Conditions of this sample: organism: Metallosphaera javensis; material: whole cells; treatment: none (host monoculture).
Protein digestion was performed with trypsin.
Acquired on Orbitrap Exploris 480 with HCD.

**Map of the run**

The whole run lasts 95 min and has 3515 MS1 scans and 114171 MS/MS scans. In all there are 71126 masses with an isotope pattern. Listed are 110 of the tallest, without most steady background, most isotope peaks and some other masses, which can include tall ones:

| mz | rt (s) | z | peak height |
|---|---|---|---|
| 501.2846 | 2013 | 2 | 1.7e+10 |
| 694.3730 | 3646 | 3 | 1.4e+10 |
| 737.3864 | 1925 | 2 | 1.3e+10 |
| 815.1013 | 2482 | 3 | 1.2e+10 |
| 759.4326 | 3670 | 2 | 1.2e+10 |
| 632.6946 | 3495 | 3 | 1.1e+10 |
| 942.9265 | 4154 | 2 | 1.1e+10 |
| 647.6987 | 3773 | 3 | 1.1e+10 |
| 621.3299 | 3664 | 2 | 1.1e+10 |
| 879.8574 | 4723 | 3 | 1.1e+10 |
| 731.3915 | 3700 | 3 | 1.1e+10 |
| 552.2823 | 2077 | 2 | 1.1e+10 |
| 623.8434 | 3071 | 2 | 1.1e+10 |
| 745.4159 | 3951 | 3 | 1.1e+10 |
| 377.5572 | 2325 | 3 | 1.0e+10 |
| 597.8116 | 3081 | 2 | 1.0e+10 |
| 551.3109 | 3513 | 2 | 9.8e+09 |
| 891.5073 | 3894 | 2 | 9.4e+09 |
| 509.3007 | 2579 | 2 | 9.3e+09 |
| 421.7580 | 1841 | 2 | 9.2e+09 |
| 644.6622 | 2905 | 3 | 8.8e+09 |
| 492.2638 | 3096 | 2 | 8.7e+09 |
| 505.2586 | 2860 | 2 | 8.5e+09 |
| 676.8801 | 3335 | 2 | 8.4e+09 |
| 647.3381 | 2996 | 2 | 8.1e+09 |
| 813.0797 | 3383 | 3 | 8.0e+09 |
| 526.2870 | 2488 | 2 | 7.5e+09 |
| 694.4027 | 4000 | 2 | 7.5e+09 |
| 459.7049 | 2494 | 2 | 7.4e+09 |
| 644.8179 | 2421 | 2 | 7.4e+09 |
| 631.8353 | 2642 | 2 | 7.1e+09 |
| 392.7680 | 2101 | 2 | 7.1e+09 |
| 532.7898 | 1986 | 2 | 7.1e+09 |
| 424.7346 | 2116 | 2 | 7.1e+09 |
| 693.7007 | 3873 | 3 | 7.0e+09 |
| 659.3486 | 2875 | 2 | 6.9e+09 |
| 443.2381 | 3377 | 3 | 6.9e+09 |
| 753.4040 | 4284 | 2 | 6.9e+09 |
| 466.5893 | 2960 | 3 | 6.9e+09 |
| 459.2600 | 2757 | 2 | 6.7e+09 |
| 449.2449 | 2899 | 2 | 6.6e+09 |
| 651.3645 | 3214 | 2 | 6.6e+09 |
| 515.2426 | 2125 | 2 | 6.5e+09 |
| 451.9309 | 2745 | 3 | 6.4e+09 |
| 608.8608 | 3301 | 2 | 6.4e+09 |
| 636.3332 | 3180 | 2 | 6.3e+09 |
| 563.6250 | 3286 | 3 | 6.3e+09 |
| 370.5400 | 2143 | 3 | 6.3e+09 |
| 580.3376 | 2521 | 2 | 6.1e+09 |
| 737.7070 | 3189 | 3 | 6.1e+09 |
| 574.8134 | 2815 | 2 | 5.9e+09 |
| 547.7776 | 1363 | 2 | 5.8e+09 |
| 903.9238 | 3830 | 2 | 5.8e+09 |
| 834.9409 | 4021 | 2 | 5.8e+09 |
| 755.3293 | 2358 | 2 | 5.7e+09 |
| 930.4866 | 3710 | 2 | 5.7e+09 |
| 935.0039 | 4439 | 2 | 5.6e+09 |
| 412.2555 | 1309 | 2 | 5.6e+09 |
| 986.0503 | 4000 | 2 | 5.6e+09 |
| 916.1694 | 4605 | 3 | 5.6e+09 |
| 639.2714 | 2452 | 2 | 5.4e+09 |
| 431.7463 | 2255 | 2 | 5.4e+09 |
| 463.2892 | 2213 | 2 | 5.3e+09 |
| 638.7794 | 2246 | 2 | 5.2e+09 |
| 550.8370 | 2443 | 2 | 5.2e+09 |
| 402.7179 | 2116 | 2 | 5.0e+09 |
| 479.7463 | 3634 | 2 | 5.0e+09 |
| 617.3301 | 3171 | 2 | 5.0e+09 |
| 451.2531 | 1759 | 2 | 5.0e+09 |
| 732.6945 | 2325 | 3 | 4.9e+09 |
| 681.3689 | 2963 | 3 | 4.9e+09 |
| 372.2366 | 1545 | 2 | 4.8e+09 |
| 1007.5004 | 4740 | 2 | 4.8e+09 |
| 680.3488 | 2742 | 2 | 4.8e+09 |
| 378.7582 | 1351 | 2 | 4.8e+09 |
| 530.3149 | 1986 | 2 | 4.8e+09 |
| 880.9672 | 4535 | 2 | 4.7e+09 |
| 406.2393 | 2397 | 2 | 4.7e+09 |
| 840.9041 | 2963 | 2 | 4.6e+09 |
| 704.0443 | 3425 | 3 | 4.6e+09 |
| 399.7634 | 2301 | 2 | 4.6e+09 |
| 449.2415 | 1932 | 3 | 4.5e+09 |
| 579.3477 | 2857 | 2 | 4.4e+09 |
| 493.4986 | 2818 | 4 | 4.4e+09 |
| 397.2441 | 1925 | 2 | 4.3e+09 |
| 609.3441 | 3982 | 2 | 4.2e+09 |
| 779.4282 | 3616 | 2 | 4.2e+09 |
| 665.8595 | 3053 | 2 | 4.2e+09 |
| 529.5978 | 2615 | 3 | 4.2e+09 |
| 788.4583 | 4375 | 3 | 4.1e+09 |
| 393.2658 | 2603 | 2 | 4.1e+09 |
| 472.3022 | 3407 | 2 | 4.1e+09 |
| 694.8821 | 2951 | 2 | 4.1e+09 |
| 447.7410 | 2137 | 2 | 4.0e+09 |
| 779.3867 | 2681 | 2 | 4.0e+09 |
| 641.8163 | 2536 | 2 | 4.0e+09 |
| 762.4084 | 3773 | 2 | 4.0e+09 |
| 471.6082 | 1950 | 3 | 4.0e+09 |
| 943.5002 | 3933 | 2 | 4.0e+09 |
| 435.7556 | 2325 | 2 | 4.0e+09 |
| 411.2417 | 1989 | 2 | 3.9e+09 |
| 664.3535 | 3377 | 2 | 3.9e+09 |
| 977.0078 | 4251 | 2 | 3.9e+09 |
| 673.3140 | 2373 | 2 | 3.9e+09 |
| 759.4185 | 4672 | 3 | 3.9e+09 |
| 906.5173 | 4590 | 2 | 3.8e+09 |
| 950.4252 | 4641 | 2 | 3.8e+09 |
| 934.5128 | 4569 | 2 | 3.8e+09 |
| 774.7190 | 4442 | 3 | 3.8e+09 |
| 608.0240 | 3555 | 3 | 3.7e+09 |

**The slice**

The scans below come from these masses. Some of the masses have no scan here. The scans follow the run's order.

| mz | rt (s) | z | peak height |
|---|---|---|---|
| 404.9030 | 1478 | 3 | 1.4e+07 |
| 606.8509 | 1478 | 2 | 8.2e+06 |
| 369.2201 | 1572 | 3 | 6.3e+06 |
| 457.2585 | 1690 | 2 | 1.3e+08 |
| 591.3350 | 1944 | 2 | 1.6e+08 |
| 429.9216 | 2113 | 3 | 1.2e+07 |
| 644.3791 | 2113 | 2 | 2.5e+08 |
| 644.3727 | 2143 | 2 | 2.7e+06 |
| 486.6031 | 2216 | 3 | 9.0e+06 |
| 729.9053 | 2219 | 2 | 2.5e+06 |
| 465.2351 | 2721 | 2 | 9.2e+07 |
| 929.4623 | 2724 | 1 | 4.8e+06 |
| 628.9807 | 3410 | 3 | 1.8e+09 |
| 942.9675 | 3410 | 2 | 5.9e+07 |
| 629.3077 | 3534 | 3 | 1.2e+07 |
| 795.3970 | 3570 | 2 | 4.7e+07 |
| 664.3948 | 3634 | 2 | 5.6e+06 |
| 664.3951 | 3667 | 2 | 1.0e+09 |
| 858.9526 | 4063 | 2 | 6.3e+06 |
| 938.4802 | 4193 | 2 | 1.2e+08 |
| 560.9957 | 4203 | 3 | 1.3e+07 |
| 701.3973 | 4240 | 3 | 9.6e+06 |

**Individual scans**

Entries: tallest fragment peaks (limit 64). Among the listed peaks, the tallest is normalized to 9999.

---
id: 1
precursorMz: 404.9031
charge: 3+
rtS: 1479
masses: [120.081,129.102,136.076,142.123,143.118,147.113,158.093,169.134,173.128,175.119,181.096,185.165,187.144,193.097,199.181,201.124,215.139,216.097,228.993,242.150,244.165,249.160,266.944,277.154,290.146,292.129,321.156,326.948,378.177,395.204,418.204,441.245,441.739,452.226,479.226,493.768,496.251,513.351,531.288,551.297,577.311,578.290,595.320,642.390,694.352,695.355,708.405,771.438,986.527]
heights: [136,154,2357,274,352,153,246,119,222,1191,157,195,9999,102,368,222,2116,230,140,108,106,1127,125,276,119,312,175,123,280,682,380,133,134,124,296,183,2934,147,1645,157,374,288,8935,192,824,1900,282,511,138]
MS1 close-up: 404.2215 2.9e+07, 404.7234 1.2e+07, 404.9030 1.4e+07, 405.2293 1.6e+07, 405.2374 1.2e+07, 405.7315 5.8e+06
Fragment matches: no assignments
ID: unassigned

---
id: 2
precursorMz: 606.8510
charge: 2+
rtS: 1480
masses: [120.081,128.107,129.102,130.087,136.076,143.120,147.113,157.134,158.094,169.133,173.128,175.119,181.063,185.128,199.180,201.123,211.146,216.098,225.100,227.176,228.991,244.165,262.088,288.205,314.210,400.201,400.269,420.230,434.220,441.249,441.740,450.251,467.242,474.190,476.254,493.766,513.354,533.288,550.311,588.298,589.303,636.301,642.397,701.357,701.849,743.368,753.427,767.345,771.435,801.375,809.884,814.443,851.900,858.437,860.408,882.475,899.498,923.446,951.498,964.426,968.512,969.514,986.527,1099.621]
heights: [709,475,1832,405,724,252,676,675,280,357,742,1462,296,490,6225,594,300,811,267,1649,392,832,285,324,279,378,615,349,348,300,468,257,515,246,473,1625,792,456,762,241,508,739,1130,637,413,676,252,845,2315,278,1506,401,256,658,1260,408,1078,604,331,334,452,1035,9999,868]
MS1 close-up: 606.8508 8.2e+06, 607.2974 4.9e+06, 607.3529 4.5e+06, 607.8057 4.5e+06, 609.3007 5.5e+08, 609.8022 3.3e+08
Fragment matches: no assignments
ID: not identified

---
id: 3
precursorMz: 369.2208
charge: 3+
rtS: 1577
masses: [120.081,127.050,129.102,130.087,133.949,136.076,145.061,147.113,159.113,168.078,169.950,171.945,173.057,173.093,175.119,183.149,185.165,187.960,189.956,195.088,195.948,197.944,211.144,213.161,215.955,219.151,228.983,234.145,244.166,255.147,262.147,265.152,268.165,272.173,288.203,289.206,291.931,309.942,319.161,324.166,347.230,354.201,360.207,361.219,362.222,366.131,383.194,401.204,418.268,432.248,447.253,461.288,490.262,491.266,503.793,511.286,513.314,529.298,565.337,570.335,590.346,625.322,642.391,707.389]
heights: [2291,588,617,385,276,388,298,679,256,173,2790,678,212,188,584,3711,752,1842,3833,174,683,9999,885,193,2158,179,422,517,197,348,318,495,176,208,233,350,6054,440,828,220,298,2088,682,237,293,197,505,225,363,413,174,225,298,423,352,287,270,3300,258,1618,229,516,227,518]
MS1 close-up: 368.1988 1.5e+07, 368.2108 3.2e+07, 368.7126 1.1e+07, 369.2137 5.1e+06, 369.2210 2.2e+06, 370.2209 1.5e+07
Fragment matches: y1 = 175.119, a2 = 185.165, b2 = 213.161, y2-NH3 = 255.147, y2 = 272.173, y7²⁺ = 354.201, y9²⁺ = 447.253, y10²⁺ = 503.793, y5 = 513.314, y6 = 570.335, y7 = 707.389
ID: VLSVHGGAIPR
Posterior probability: 0.90

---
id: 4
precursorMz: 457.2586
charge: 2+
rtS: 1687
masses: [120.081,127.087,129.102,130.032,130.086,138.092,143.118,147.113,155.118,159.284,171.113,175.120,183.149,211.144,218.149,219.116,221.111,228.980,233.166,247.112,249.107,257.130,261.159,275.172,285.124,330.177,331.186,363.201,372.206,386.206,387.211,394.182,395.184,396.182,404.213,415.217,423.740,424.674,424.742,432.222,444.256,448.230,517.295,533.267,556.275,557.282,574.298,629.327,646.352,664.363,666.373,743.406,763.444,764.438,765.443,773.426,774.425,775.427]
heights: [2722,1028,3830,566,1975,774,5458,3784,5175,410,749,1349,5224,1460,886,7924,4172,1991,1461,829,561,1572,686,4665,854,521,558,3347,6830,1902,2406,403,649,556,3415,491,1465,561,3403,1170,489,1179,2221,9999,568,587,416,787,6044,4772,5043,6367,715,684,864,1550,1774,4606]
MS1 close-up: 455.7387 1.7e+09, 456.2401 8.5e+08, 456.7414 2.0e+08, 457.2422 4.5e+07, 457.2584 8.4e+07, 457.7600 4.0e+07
Fragment matches: a2 = 143.118, b2 = 171.113, y1 = 175.120, y6-H2O²⁺ = 363.201, y6²⁺ = 372.206, y3 = 432.222, y4 = 533.267, y5-NH3 = 629.327, y5 = 646.352, y6 = 743.406
ID: GLPLTQER
Posterior probability: 0.80
Likely co-fragmented peptide: M(ox)VFIEGAK/2 at m/z 455.74, with y1 = 147.113, y2 = 218.149, b2 = 247.112, y3 = 275.172, b3 = 394.182, y4 = 404.213, y5 = 517.295, y6 = 664.363

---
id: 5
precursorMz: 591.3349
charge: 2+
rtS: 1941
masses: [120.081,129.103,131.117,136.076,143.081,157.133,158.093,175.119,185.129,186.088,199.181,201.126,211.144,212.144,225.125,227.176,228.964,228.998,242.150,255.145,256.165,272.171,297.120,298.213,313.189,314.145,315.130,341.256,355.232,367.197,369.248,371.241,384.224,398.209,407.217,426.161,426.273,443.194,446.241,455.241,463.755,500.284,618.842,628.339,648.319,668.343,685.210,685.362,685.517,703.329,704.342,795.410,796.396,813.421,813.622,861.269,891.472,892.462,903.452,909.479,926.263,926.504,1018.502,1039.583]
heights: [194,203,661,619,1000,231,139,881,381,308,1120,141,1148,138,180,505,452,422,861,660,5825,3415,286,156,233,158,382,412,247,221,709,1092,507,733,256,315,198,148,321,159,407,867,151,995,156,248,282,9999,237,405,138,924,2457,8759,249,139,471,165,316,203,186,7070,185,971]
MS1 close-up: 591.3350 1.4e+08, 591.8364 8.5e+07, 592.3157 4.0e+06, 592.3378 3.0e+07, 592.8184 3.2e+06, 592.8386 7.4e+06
Fragment matches: no assignments
ID: unidentified

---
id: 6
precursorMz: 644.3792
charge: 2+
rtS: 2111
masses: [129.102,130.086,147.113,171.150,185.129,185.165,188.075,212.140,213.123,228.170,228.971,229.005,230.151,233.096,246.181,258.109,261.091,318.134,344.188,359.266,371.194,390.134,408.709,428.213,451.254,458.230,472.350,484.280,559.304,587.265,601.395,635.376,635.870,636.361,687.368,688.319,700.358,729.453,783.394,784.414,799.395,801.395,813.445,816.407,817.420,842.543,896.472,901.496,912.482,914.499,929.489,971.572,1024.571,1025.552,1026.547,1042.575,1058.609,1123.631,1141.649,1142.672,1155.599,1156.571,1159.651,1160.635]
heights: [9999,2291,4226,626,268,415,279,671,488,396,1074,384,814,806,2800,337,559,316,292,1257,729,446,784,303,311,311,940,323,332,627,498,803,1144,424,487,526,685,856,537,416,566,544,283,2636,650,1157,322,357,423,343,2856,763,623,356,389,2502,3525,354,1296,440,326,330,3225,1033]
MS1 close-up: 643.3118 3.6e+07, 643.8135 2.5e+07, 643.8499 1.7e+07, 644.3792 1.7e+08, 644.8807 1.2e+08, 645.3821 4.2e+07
Fragment matches: y1-H2O = 129.102, y1-NH3 = 130.086, y1 = 147.113, b2 = 228.170, y2 = 246.181, y3 = 359.266, b7²⁺ = 408.709, y4 = 472.350, precursor-H2O²⁺ = 635.376, precursor-NH3²⁺ = 635.870, b7-NH3 = 799.395, b7 = 816.407, a8 = 901.496, b8-NH3 = 912.482, b8 = 929.489, b9-H2O = 1024.571, b9-NH3 = 1025.552, b9-NH3 isotope = 1026.547, b9 = 1042.575, b10-H2O = 1123.631, b10 = 1141.649, y10 = 1159.651
ID: KVDKDETLIVK
Posterior probability: 0.85
Other candidates: KVDKDTELIVK [0.05]
The order of two neighbouring residues is in doubt.

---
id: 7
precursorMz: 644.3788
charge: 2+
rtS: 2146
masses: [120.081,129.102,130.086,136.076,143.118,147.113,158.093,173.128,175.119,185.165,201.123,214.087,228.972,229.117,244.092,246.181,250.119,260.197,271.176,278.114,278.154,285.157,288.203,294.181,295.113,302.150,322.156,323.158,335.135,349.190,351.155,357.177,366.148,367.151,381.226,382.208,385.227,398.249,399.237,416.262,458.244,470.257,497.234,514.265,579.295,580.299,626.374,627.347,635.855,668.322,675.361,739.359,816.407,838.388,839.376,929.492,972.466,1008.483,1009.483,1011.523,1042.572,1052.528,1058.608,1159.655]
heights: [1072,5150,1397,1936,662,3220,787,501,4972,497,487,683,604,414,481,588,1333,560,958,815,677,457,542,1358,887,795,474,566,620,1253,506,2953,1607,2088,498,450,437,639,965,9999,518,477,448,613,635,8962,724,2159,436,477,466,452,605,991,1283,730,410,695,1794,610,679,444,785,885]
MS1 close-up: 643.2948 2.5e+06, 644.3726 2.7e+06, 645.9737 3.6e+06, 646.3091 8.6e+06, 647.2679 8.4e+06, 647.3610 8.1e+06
The same precursor as scan 6. The peaks in common include scan 6's b7, b8, b9, y1, y2 and y10.
Fragment matches: y1-H2O = 129.102, y1-NH3 = 130.086, y1 = 147.113, y2 = 246.181, b7 = 816.407, b8 = 929.492, b9 = 1042.572, y10 = 1159.655
ID: KVDKDETLIVK
Posterior probability: 0.85

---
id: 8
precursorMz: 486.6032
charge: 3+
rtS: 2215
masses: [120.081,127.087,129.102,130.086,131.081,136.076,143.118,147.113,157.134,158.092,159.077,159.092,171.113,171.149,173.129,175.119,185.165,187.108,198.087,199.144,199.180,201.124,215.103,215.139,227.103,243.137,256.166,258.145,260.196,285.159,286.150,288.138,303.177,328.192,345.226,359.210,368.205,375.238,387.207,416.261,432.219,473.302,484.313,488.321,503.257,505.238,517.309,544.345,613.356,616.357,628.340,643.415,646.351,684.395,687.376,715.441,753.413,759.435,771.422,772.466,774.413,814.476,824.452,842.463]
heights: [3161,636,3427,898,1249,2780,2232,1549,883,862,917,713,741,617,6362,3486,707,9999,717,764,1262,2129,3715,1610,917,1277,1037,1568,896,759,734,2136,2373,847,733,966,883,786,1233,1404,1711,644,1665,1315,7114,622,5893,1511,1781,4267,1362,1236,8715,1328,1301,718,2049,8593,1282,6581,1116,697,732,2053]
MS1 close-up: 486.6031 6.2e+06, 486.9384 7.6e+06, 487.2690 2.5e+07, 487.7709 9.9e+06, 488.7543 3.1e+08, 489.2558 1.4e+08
Fragment matches: y1-NH3 = 158.092, y1 = 175.119, int AIA = 256.166, y2-NH3 = 286.150, y2 = 303.177, y3 = 432.219, b4 = 484.313, y4 = 503.257, b5 = 613.356, b6 = 684.395, y6 = 687.376, b7-H2O = 753.413, b7 = 771.422, y7 = 774.413, b8-H2O = 824.452, b8 = 842.463
ID: KILEEASAIAEQR
Posterior probability: 0.99

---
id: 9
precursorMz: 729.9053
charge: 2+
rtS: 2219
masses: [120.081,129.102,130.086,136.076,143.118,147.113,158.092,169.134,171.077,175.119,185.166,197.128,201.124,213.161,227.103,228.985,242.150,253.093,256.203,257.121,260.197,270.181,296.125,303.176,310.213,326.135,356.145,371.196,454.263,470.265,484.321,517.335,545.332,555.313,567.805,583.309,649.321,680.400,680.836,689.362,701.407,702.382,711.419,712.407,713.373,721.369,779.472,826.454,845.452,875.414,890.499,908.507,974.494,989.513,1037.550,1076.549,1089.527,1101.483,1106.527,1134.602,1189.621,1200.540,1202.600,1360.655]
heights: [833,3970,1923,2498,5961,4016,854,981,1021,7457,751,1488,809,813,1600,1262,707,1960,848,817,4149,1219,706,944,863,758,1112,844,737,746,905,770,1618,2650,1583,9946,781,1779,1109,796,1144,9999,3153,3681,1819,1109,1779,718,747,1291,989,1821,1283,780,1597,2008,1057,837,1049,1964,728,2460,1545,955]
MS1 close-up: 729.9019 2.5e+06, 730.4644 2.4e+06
Fragment matches: y1-NH3 = 158.092, y1 = 175.119, y2 = 303.176, b4 = 484.321, y8 = 845.452, y9 = 974.494
ID: KILEEASAIAEQR picked at isotope +1
Posterior probability: 0.60

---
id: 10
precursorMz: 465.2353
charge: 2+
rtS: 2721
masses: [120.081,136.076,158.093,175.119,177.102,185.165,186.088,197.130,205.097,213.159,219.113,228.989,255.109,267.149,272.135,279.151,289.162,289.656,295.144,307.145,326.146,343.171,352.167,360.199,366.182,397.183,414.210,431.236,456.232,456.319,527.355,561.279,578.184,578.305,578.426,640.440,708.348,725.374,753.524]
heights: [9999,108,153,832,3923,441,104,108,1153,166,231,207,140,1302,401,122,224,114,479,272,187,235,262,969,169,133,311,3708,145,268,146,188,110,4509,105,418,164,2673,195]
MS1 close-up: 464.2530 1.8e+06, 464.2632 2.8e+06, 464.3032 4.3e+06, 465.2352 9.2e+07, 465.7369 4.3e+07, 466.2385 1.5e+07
Fragment matches: F immonium = 120.081, y1-NH3 = 158.093, y1 = 175.119, a2 = 177.102, int AN = 186.088, b2 = 205.097, int FA = 219.113, int FF-CO = 267.149, y2-NH3 = 272.135, y2 = 289.162, y5²⁺ = 289.656, int FF = 295.144, y3-NH3 = 343.171, b3 = 352.167, y3 = 360.199, int FFA = 366.182, y4-NH3 = 414.210, y4 = 431.236, precursor-H2O²⁺ = 456.232, y5-NH3 = 561.279, y5 = 578.305, y6-NH3 = 708.348, y6 = 725.374
ID: GFFFAANR
Posterior probability: 0.99

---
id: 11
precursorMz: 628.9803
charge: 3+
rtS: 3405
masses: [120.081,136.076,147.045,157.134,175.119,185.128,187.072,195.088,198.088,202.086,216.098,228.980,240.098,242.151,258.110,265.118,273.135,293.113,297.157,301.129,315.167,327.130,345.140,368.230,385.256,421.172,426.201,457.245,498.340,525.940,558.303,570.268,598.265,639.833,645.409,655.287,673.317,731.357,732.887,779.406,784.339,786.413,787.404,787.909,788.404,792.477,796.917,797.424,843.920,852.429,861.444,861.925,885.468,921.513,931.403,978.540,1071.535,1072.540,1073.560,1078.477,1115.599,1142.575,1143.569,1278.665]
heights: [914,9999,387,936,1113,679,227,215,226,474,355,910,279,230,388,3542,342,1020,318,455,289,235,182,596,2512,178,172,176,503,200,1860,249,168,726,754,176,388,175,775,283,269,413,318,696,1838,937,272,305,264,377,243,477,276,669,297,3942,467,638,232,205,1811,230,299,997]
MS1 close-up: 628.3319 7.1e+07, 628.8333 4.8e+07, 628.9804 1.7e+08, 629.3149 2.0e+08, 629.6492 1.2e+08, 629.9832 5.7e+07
Fragment matches: F immonium = 120.081, Y immonium = 136.076, y1 = 175.119, int GE = 187.072, int HG = 195.088, int QS-H2O = 198.088, int QS = 216.098, int EQ-H2O = 240.098, int EQ = 258.110, a2 = 265.118, int YH-CO = 273.135, b2 = 293.113, int QSV-H2O = 297.157, int YH = 301.129, int QSV = 315.167, int EQS-H2O = 327.130, int EQS = 345.140, y3-NH3 = 368.230, y3 = 385.256, b3 = 421.172, y4 = 498.340, y9²⁺ = 558.303, y10²⁺ = 639.833, y5 = 645.409, y12²⁺ = 732.887, y13-H2O²⁺ = 787.909, y13-NH3²⁺ = 788.404, y6 = 792.477, y13²⁺ = 796.917, y13²⁺ isotope = 797.424, y14-H2O²⁺ = 852.429, y14²⁺ = 861.444, y7 = 921.513, y8 = 978.540, y9 = 1115.599, y10 = 1278.665
ID: YEQSVYHGEFFIPLR
Posterior probability: 0.99

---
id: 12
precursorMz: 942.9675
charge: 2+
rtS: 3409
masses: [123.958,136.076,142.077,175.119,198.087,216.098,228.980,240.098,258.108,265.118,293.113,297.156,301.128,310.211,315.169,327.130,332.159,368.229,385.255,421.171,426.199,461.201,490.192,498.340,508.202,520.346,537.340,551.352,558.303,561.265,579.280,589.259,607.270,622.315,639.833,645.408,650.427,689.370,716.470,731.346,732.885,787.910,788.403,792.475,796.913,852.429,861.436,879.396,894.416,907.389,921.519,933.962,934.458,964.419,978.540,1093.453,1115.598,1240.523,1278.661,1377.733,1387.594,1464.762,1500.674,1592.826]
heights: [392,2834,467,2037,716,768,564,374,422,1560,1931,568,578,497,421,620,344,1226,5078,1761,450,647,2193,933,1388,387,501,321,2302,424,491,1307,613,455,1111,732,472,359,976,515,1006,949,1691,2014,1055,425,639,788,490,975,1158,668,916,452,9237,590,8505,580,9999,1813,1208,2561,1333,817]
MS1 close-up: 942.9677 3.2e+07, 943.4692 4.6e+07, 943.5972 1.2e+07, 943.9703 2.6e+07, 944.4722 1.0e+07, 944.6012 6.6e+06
Same neutral mass as scan 11, at another charge and at about the same time. The peaks in common include scan 11's y8, y9, y9²⁺, y10, y10²⁺, y12²⁺, y13²⁺ and y14²⁺.
Fragment matches: Y immonium = 136.076, y1 = 175.119, int QS-H2O = 198.087, int QS = 216.098, int EQ-H2O = 240.098, int EQ = 258.108, a2 = 265.118, b2 = 293.113, int QSV-H2O = 297.156, int YH = 301.128, int QSV = 315.169, y3-NH3 = 368.229, y3 = 385.255, b3 = 421.171, b4-H2O = 490.192, y4 = 498.340, b4 = 508.202, y9²⁺ = 558.303, a5 = 579.280, b5-H2O = 589.259, b5 = 607.270, y10²⁺ = 639.833, y5 = 645.408, y11²⁺ = 689.370, y12²⁺ = 732.885, y13-H2O²⁺ = 787.910, y13-NH3²⁺ = 788.403, y6 = 792.475, y13²⁺ = 796.913, y14-H2O²⁺ = 852.429, y14²⁺ = 861.436, a7 = 879.396, b7 = 907.389, y7 = 921.519, precursor-H2O²⁺ = 933.962, precursor-NH3²⁺ = 934.458, b8 = 964.419, y8 = 978.540, b9 = 1093.453, y9 = 1115.598, b10 = 1240.523, y10 = 1278.661, y11 = 1377.733, b11 = 1387.594, y12 = 1464.762, b12 = 1500.674, y13 = 1592.826
ID: YEQSVYHGEFFIPLR
Posterior probability: 0.99

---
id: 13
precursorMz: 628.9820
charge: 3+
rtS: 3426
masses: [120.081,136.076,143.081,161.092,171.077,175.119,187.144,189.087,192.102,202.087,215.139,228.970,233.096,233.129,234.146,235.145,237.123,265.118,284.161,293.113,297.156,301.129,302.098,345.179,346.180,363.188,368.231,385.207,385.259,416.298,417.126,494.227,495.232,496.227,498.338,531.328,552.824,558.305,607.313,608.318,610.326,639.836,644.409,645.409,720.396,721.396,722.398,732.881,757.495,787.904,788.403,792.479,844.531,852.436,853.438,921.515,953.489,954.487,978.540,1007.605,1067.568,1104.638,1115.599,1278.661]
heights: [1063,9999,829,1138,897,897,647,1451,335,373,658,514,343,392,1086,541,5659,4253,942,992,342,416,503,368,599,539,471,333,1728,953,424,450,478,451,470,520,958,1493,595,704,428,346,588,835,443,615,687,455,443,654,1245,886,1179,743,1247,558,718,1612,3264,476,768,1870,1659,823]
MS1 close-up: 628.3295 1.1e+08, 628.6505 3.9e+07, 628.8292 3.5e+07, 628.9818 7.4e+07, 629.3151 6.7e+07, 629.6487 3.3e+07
The same neutral mass as scan 12, in a different charge state and at about the same time. Shared peaks include scan 12's y6, y7, y8, y9, y9²⁺, y10, y10²⁺ and y12²⁺.
Fragment matches: F immonium = 120.081, Y immonium = 136.076, y1 = 175.119, a2 = 265.118, b2 = 293.113, int YH = 301.129, y3-NH3 = 368.231, y3 = 385.259, y4 = 498.338, y9²⁺ = 558.305, y10²⁺ = 639.836, y5 = 645.409, y12²⁺ = 732.881, y13-H2O²⁺ = 787.904, y13-NH3²⁺ = 788.403, y6 = 792.479, y14-H2O²⁺ = 852.436, y7 = 921.515, y8 = 978.540, y9 = 1115.599, y10 = 1278.661
ID: YEQSVYHGEFFIPLR
Posterior probability: 0.99

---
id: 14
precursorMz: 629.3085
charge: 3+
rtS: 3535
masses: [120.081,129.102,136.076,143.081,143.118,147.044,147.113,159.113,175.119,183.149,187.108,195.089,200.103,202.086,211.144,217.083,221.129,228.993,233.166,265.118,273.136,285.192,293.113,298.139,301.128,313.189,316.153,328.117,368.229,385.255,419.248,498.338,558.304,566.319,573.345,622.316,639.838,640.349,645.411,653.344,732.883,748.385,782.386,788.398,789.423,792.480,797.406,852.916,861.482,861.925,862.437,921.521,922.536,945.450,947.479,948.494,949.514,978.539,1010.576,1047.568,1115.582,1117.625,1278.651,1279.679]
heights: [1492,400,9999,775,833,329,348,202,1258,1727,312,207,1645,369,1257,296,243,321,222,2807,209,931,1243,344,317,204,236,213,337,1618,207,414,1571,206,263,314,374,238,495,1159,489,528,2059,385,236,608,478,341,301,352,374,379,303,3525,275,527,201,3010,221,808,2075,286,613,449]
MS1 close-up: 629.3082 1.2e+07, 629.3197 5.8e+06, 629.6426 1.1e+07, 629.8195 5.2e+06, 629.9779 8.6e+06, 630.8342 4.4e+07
Against scan 13, the neutral mass is about 0.98 Da heavier. Shared peaks include that scan's y6, y7, y8, y9, y9²⁺, y10, y10²⁺ and y12²⁺.
Fragment matches: F immonium = 120.081, Y immonium = 136.076, int SV-CO = 159.113, y1 = 175.119, int IP-CO = 183.149, int SV = 187.108, int HG = 195.089, int IP = 211.144, int Q(deam)S = 217.083, a2 = 265.118, int YH-CO = 273.136, b2 = 293.113, int YH = 301.128, y3-NH3 = 368.229, y3 = 385.255, y4 = 498.338, y9²⁺ = 558.304, y10²⁺ = 639.838, y5 = 645.411, y12²⁺ = 732.883, y13-H2O²⁺ = 788.398, y6 = 792.480, y13²⁺ = 797.406, y14-H2O²⁺ = 852.916, y14²⁺ = 861.925, y7 = 921.521, y8 = 978.539, y9 = 1115.582, y10 = 1278.651
ID: YEQ(deam)SVYHGEFFIPLR
Posterior probability: 0.99

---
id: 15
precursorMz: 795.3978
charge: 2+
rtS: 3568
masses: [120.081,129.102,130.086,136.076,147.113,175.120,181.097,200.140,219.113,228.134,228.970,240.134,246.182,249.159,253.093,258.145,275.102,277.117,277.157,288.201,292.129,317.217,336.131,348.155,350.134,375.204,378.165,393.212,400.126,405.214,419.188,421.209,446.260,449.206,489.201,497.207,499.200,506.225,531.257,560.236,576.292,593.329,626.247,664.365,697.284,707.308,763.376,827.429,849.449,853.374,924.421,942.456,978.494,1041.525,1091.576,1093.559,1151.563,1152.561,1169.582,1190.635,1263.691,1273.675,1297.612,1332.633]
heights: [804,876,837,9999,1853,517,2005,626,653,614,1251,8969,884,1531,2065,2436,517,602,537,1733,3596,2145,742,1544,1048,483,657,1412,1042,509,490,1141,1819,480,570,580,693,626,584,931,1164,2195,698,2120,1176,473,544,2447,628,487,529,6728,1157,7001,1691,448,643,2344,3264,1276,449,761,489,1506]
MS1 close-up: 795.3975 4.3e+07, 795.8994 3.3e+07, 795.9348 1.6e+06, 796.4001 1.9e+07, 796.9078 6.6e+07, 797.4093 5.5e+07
Fragment matches: F immonium = 120.081, y1-H2O = 129.102, y1-NH3 = 130.086, Y immonium = 136.076, y1 = 147.113, int QV-CO = 200.140, int AF = 219.113, int QV = 228.134, b3-H2O = 240.134, y2 = 246.182, int LY-CO = 249.159, b3 = 258.145, int FE = 277.117, int LY = 277.157, int YQ = 292.129, y3 = 317.217, int AFE = 348.155, int DYA = 350.134, int VDY = 378.165, a4 = 393.212, y7-H2O²⁺ = 405.214, b4 = 421.209, y4 = 446.260, int VDYA = 449.206, int YQVD = 506.225, b5-H2O = 531.257, y5 = 593.329, y6 = 664.365, y7 = 827.429, y8 = 942.456, y9 = 1041.525, y10-H2O = 1151.563, y10-NH3 = 1152.561, y10 = 1169.582
ID: GSLYQVDYAFEAVK
Posterior probability: 0.99

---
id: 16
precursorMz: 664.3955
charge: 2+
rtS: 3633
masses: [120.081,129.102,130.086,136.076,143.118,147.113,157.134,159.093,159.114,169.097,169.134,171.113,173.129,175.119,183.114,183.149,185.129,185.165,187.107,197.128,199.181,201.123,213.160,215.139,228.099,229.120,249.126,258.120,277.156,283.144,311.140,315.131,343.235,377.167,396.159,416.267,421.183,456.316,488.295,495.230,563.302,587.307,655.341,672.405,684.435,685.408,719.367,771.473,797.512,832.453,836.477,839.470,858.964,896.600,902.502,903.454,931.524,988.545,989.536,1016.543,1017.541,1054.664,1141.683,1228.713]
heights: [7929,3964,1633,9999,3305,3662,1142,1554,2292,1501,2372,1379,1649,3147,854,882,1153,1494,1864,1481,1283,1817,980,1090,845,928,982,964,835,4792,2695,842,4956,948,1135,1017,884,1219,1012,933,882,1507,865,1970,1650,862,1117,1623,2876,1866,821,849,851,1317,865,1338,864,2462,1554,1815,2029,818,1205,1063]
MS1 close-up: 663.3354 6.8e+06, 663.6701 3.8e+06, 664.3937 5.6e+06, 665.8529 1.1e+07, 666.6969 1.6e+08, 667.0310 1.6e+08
Fragment matches: y1-H2O = 129.102, y1-NH3 = 130.086, y1 = 147.113, a2 = 159.114, b2-H2O = 169.097, b2 = 187.107, y3 = 343.235, y4 = 456.316, y6 = 684.435, y7 = 797.512, y10 = 1054.664, y11 = 1141.683, y12 = 1228.713
ID: VSSGTVIDILPVK
Posterior probability: 0.99

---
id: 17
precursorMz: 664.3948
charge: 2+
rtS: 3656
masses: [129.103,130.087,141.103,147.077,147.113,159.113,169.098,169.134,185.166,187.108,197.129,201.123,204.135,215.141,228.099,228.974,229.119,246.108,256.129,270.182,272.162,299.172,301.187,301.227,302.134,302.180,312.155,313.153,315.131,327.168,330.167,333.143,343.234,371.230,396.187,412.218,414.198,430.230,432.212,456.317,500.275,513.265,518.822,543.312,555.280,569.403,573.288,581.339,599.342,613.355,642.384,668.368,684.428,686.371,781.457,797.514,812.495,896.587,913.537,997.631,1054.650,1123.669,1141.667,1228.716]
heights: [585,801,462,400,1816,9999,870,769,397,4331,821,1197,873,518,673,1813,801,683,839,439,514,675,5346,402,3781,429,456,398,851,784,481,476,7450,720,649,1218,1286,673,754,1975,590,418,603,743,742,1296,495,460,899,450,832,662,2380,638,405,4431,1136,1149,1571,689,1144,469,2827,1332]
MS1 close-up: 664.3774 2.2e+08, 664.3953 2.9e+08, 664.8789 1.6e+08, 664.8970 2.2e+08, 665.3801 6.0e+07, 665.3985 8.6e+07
The same precursor as scan 16 and at about the same time. Shared peaks include that scan's b2, y1, y3, y4, y6, y7, y10 and y12.
Fragment matches: y1-H2O = 129.103, y1-NH3 = 130.087, y1 = 147.113, a2 = 159.113, b2-H2O = 169.098, int PV-CO = 169.134, b2 = 187.108, int PV = 197.129, int TV = 201.123, int SGT-H2O = 228.099, int ID = 229.119, int SGT = 246.108, b3-H2O = 256.129, b4-H2O = 313.153, int SSGT = 333.143, y3 = 343.234, int GTVI = 371.230, b5-H2O = 414.198, b5 = 432.212, y4 = 456.317, b6-H2O = 513.265, y10-H2O²⁺ = 518.822, y5 = 569.403, y6 = 684.428, y7 = 797.514, y8 = 896.587, y9 = 997.631, y10 = 1054.650, y11-H2O = 1123.669, y12 = 1228.716
ID: VSSGTVIDILPVK
Posterior probability: 0.99

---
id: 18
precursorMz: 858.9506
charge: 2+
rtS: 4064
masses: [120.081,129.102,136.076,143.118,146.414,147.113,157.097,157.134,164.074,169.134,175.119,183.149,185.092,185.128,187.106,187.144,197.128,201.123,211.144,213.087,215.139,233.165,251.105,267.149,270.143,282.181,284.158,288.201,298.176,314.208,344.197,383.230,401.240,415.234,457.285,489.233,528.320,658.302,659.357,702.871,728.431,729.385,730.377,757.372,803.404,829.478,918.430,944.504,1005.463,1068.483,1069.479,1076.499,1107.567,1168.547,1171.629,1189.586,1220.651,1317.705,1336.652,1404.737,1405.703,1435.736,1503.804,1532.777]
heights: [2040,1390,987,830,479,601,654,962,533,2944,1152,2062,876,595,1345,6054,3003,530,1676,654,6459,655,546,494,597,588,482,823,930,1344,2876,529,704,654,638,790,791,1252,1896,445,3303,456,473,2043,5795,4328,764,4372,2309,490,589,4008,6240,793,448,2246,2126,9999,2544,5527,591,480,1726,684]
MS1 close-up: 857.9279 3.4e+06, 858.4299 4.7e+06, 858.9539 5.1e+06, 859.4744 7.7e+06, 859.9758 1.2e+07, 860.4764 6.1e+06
Fragment matches: F immonium = 120.081, a2 = 157.134, y1 = 175.119, b2 = 185.128, b3 = 282.181, int PVF = 344.197, b5 = 528.320, y7 = 803.404, y8 = 918.430, y9 = 1005.463, y10 = 1076.499, y11 = 1189.586, y12 = 1336.652, y14 = 1532.777
ID: AIPVFIASDPTGEFPR
Posterior probability: 0.99

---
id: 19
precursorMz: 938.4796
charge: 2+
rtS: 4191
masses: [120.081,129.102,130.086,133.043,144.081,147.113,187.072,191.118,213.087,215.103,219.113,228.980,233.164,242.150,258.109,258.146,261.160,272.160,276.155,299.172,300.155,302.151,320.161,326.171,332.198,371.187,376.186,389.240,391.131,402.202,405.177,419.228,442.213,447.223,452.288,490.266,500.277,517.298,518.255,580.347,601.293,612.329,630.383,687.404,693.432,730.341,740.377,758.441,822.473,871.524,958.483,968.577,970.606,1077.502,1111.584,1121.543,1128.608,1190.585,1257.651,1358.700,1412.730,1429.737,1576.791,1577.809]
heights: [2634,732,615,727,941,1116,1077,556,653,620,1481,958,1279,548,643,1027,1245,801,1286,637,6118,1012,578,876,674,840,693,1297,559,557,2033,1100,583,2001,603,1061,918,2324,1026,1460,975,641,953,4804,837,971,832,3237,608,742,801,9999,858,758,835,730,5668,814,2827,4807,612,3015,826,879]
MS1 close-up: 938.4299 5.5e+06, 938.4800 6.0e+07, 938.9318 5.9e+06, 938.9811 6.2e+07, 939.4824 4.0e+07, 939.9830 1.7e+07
Fragment matches: F immonium = 120.081, y1-H2O = 129.102, y1-NH3 = 130.086, C(cam) immonium = 133.043, y1 = 147.113, b2 = 187.072, int FA-CO = 191.118, int FA = 219.113, int IF-CO = 233.164, int LQ = 242.150, y2-H2O = 258.146, int IF = 261.160, a3 = 272.160, y2 = 276.155, int GLQ = 299.172, b3 = 300.155, int FAT-H2O = 302.151, int FAT = 320.161, int IFA = 332.198, int DIF = 376.186, y3 = 389.240, int TEC(cam) = 391.131, a4 = 419.228, int C(cam)PLA = 442.213, b4 = 447.223, int PLAGL = 452.288, y4-NH3 = 500.277, y4 = 517.298, int PLAGLQ = 580.347, b6-H2O = 601.293, y5 = 630.383, y6 = 687.404, b7-H2O = 730.341, y7 = 758.441, y8 = 871.524, y9 = 968.577, y10-NH3 = 1111.584, y10 = 1128.608, y11 = 1257.651, y12 = 1358.700, y13 = 1429.737, y14 = 1576.791
ID: ADIFATEC(cam)PLAGLQIEK
Posterior probability: 0.99

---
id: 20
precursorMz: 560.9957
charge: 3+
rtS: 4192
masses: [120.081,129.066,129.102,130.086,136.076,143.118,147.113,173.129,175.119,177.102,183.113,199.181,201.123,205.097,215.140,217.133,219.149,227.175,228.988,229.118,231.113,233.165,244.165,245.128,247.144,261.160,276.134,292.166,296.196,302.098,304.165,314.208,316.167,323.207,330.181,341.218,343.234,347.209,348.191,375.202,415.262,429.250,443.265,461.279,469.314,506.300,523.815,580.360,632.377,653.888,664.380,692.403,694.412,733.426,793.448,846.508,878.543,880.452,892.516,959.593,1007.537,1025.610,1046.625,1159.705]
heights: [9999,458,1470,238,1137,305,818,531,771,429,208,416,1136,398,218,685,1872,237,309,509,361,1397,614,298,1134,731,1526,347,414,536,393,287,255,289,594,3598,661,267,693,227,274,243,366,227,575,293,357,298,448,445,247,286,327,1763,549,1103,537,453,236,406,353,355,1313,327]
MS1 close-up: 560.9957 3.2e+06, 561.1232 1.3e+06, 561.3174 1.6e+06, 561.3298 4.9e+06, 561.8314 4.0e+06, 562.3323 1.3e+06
Fragment matches: F immonium = 120.081, b2 = 129.066, y1-H2O = 129.102, y1-NH3 = 130.086, Y immonium = 136.076, y1 = 147.113, int LS-CO = 173.129, int GF-CO = 177.102, int LS-H2O = 183.113, int LI-CO = 199.181, int LS = 201.123, int GF = 205.097, int IT = 215.140, int FV-CO = 219.149, int LI = 227.175, int FL-CO = 233.165, y2 = 244.165, int FV = 247.144, int FL = 261.160, b3 = 276.134, int YK = 292.166, int LSL-H2O = 296.196, int GFV = 304.165, int LSL = 314.208, y3-H2O = 323.207, int FLS-H2O = 330.181, y3 = 341.218, a4 = 347.209, int FLS = 348.191, b4 = 375.202, int FLSL = 461.279, y4 = 469.314, int ITYK = 506.300, y9²⁺ = 523.815, y10²⁺ = 580.360, y5 = 632.377, y11²⁺ = 653.888, y6 = 733.426, y7 = 846.508, y8 = 959.593, y9 = 1046.625, y10 = 1159.705
ID: AGFVFLSLITYKPPK
Posterior probability: 0.99

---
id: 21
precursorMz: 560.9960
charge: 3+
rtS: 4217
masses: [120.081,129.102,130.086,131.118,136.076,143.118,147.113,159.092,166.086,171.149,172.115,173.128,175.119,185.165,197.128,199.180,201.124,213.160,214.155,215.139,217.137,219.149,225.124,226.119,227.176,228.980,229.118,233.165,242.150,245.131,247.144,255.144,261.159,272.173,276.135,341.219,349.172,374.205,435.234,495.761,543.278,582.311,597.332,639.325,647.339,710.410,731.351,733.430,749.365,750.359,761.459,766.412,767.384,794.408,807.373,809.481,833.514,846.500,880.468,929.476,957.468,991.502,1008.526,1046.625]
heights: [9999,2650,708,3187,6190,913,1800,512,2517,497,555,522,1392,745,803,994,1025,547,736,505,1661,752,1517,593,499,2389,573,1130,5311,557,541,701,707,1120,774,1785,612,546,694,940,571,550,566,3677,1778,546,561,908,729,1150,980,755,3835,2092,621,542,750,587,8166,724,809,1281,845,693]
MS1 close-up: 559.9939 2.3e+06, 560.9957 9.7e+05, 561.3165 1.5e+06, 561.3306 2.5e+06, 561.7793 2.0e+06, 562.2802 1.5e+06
The same precursor as scan 20 and at about the same time. Recurring here: scan 20's b3, y1, y3, y6 and y9.
Fragment matches: F immonium = 120.081, y1-H2O = 129.102, y1-NH3 = 130.086, Y immonium = 136.076, y1 = 147.113, b3 = 276.135, y3 = 341.219, b13-H2O²⁺ = 710.410, y6 = 733.430, y9 = 1046.625
ID: AGFVFLSLITYKPPK
Posterior probability: 0.90

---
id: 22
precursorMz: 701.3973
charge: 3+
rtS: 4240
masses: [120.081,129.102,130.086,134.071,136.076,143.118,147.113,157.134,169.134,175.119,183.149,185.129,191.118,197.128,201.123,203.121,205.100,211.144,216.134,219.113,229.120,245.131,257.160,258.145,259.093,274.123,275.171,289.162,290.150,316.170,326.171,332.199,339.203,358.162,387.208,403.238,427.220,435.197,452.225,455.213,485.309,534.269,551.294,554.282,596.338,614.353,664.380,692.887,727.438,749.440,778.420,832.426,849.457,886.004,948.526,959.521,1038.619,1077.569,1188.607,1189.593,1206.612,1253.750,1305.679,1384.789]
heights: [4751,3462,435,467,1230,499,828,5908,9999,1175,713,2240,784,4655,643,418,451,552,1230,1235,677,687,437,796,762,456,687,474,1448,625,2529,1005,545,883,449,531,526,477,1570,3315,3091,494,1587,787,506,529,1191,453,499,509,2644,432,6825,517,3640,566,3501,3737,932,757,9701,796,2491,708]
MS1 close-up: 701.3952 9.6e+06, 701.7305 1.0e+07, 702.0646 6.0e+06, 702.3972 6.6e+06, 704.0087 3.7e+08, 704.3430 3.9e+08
Fragment matches: F immonium = 120.081, y1-H2O = 129.102, y1-NH3 = 130.086, y1 = 147.113, a2 = 157.134, b2 = 185.129, y2-H2O = 257.160, y2-NH3 = 258.145, int AAM = 274.123, y2 = 275.171, int FAA = 290.150, int AML = 316.170, b3 = 332.199, int PLQ = 339.203, int AAML = 387.208, b4 = 403.238, y4 = 485.309, y5-H2O = 596.338, y5 = 614.353, y12²⁺ = 692.887, y6 = 727.438, y13²⁺ = 749.440, b16-NH3²⁺ = 849.457, y16²⁺ = 886.004, y17²⁺ = 959.521, y9 = 1038.619, y11 = 1253.750, y12 = 1384.789
ID: AIFAAMLMSKPTLLEPLQK
Posterior probability: 0.99

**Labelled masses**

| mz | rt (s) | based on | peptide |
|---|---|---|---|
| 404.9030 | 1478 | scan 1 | not assigned |
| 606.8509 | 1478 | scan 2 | not assigned |
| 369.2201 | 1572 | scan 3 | VLSVHGGAIPR |
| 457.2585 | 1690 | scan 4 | GLPLTQER (uncertain) |
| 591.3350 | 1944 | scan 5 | not assigned |
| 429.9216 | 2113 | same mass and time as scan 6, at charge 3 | KVDKDETLIVK |
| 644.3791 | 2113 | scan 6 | KVDKDETLIVK |
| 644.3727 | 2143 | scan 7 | KVDKDETLIVK |
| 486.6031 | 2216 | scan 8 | KILEEASAIAEQR |
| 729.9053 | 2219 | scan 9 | KILEEASAIAEQR picked at isotope +1 (uncertain) |
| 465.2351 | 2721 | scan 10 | GFFFAANR |
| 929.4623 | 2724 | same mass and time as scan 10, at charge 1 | GFFFAANR |
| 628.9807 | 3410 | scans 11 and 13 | YEQSVYHGEFFIPLR |
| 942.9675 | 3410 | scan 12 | YEQSVYHGEFFIPLR |
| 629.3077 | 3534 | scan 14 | YEQ(deam)SVYHGEFFIPLR |
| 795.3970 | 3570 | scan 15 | GSLYQVDYAFEAVK |
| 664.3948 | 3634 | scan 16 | VSSGTVIDILPVK |
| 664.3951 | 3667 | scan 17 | VSSGTVIDILPVK |
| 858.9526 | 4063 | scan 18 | AIPVFIASDPTGEFPR |
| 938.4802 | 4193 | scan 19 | ADIFATEC(cam)PLAGLQIEK |
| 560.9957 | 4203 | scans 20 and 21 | AGFVFLSLITYKPPK |
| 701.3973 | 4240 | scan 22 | AIFAAMLMSKPTLLEPLQK |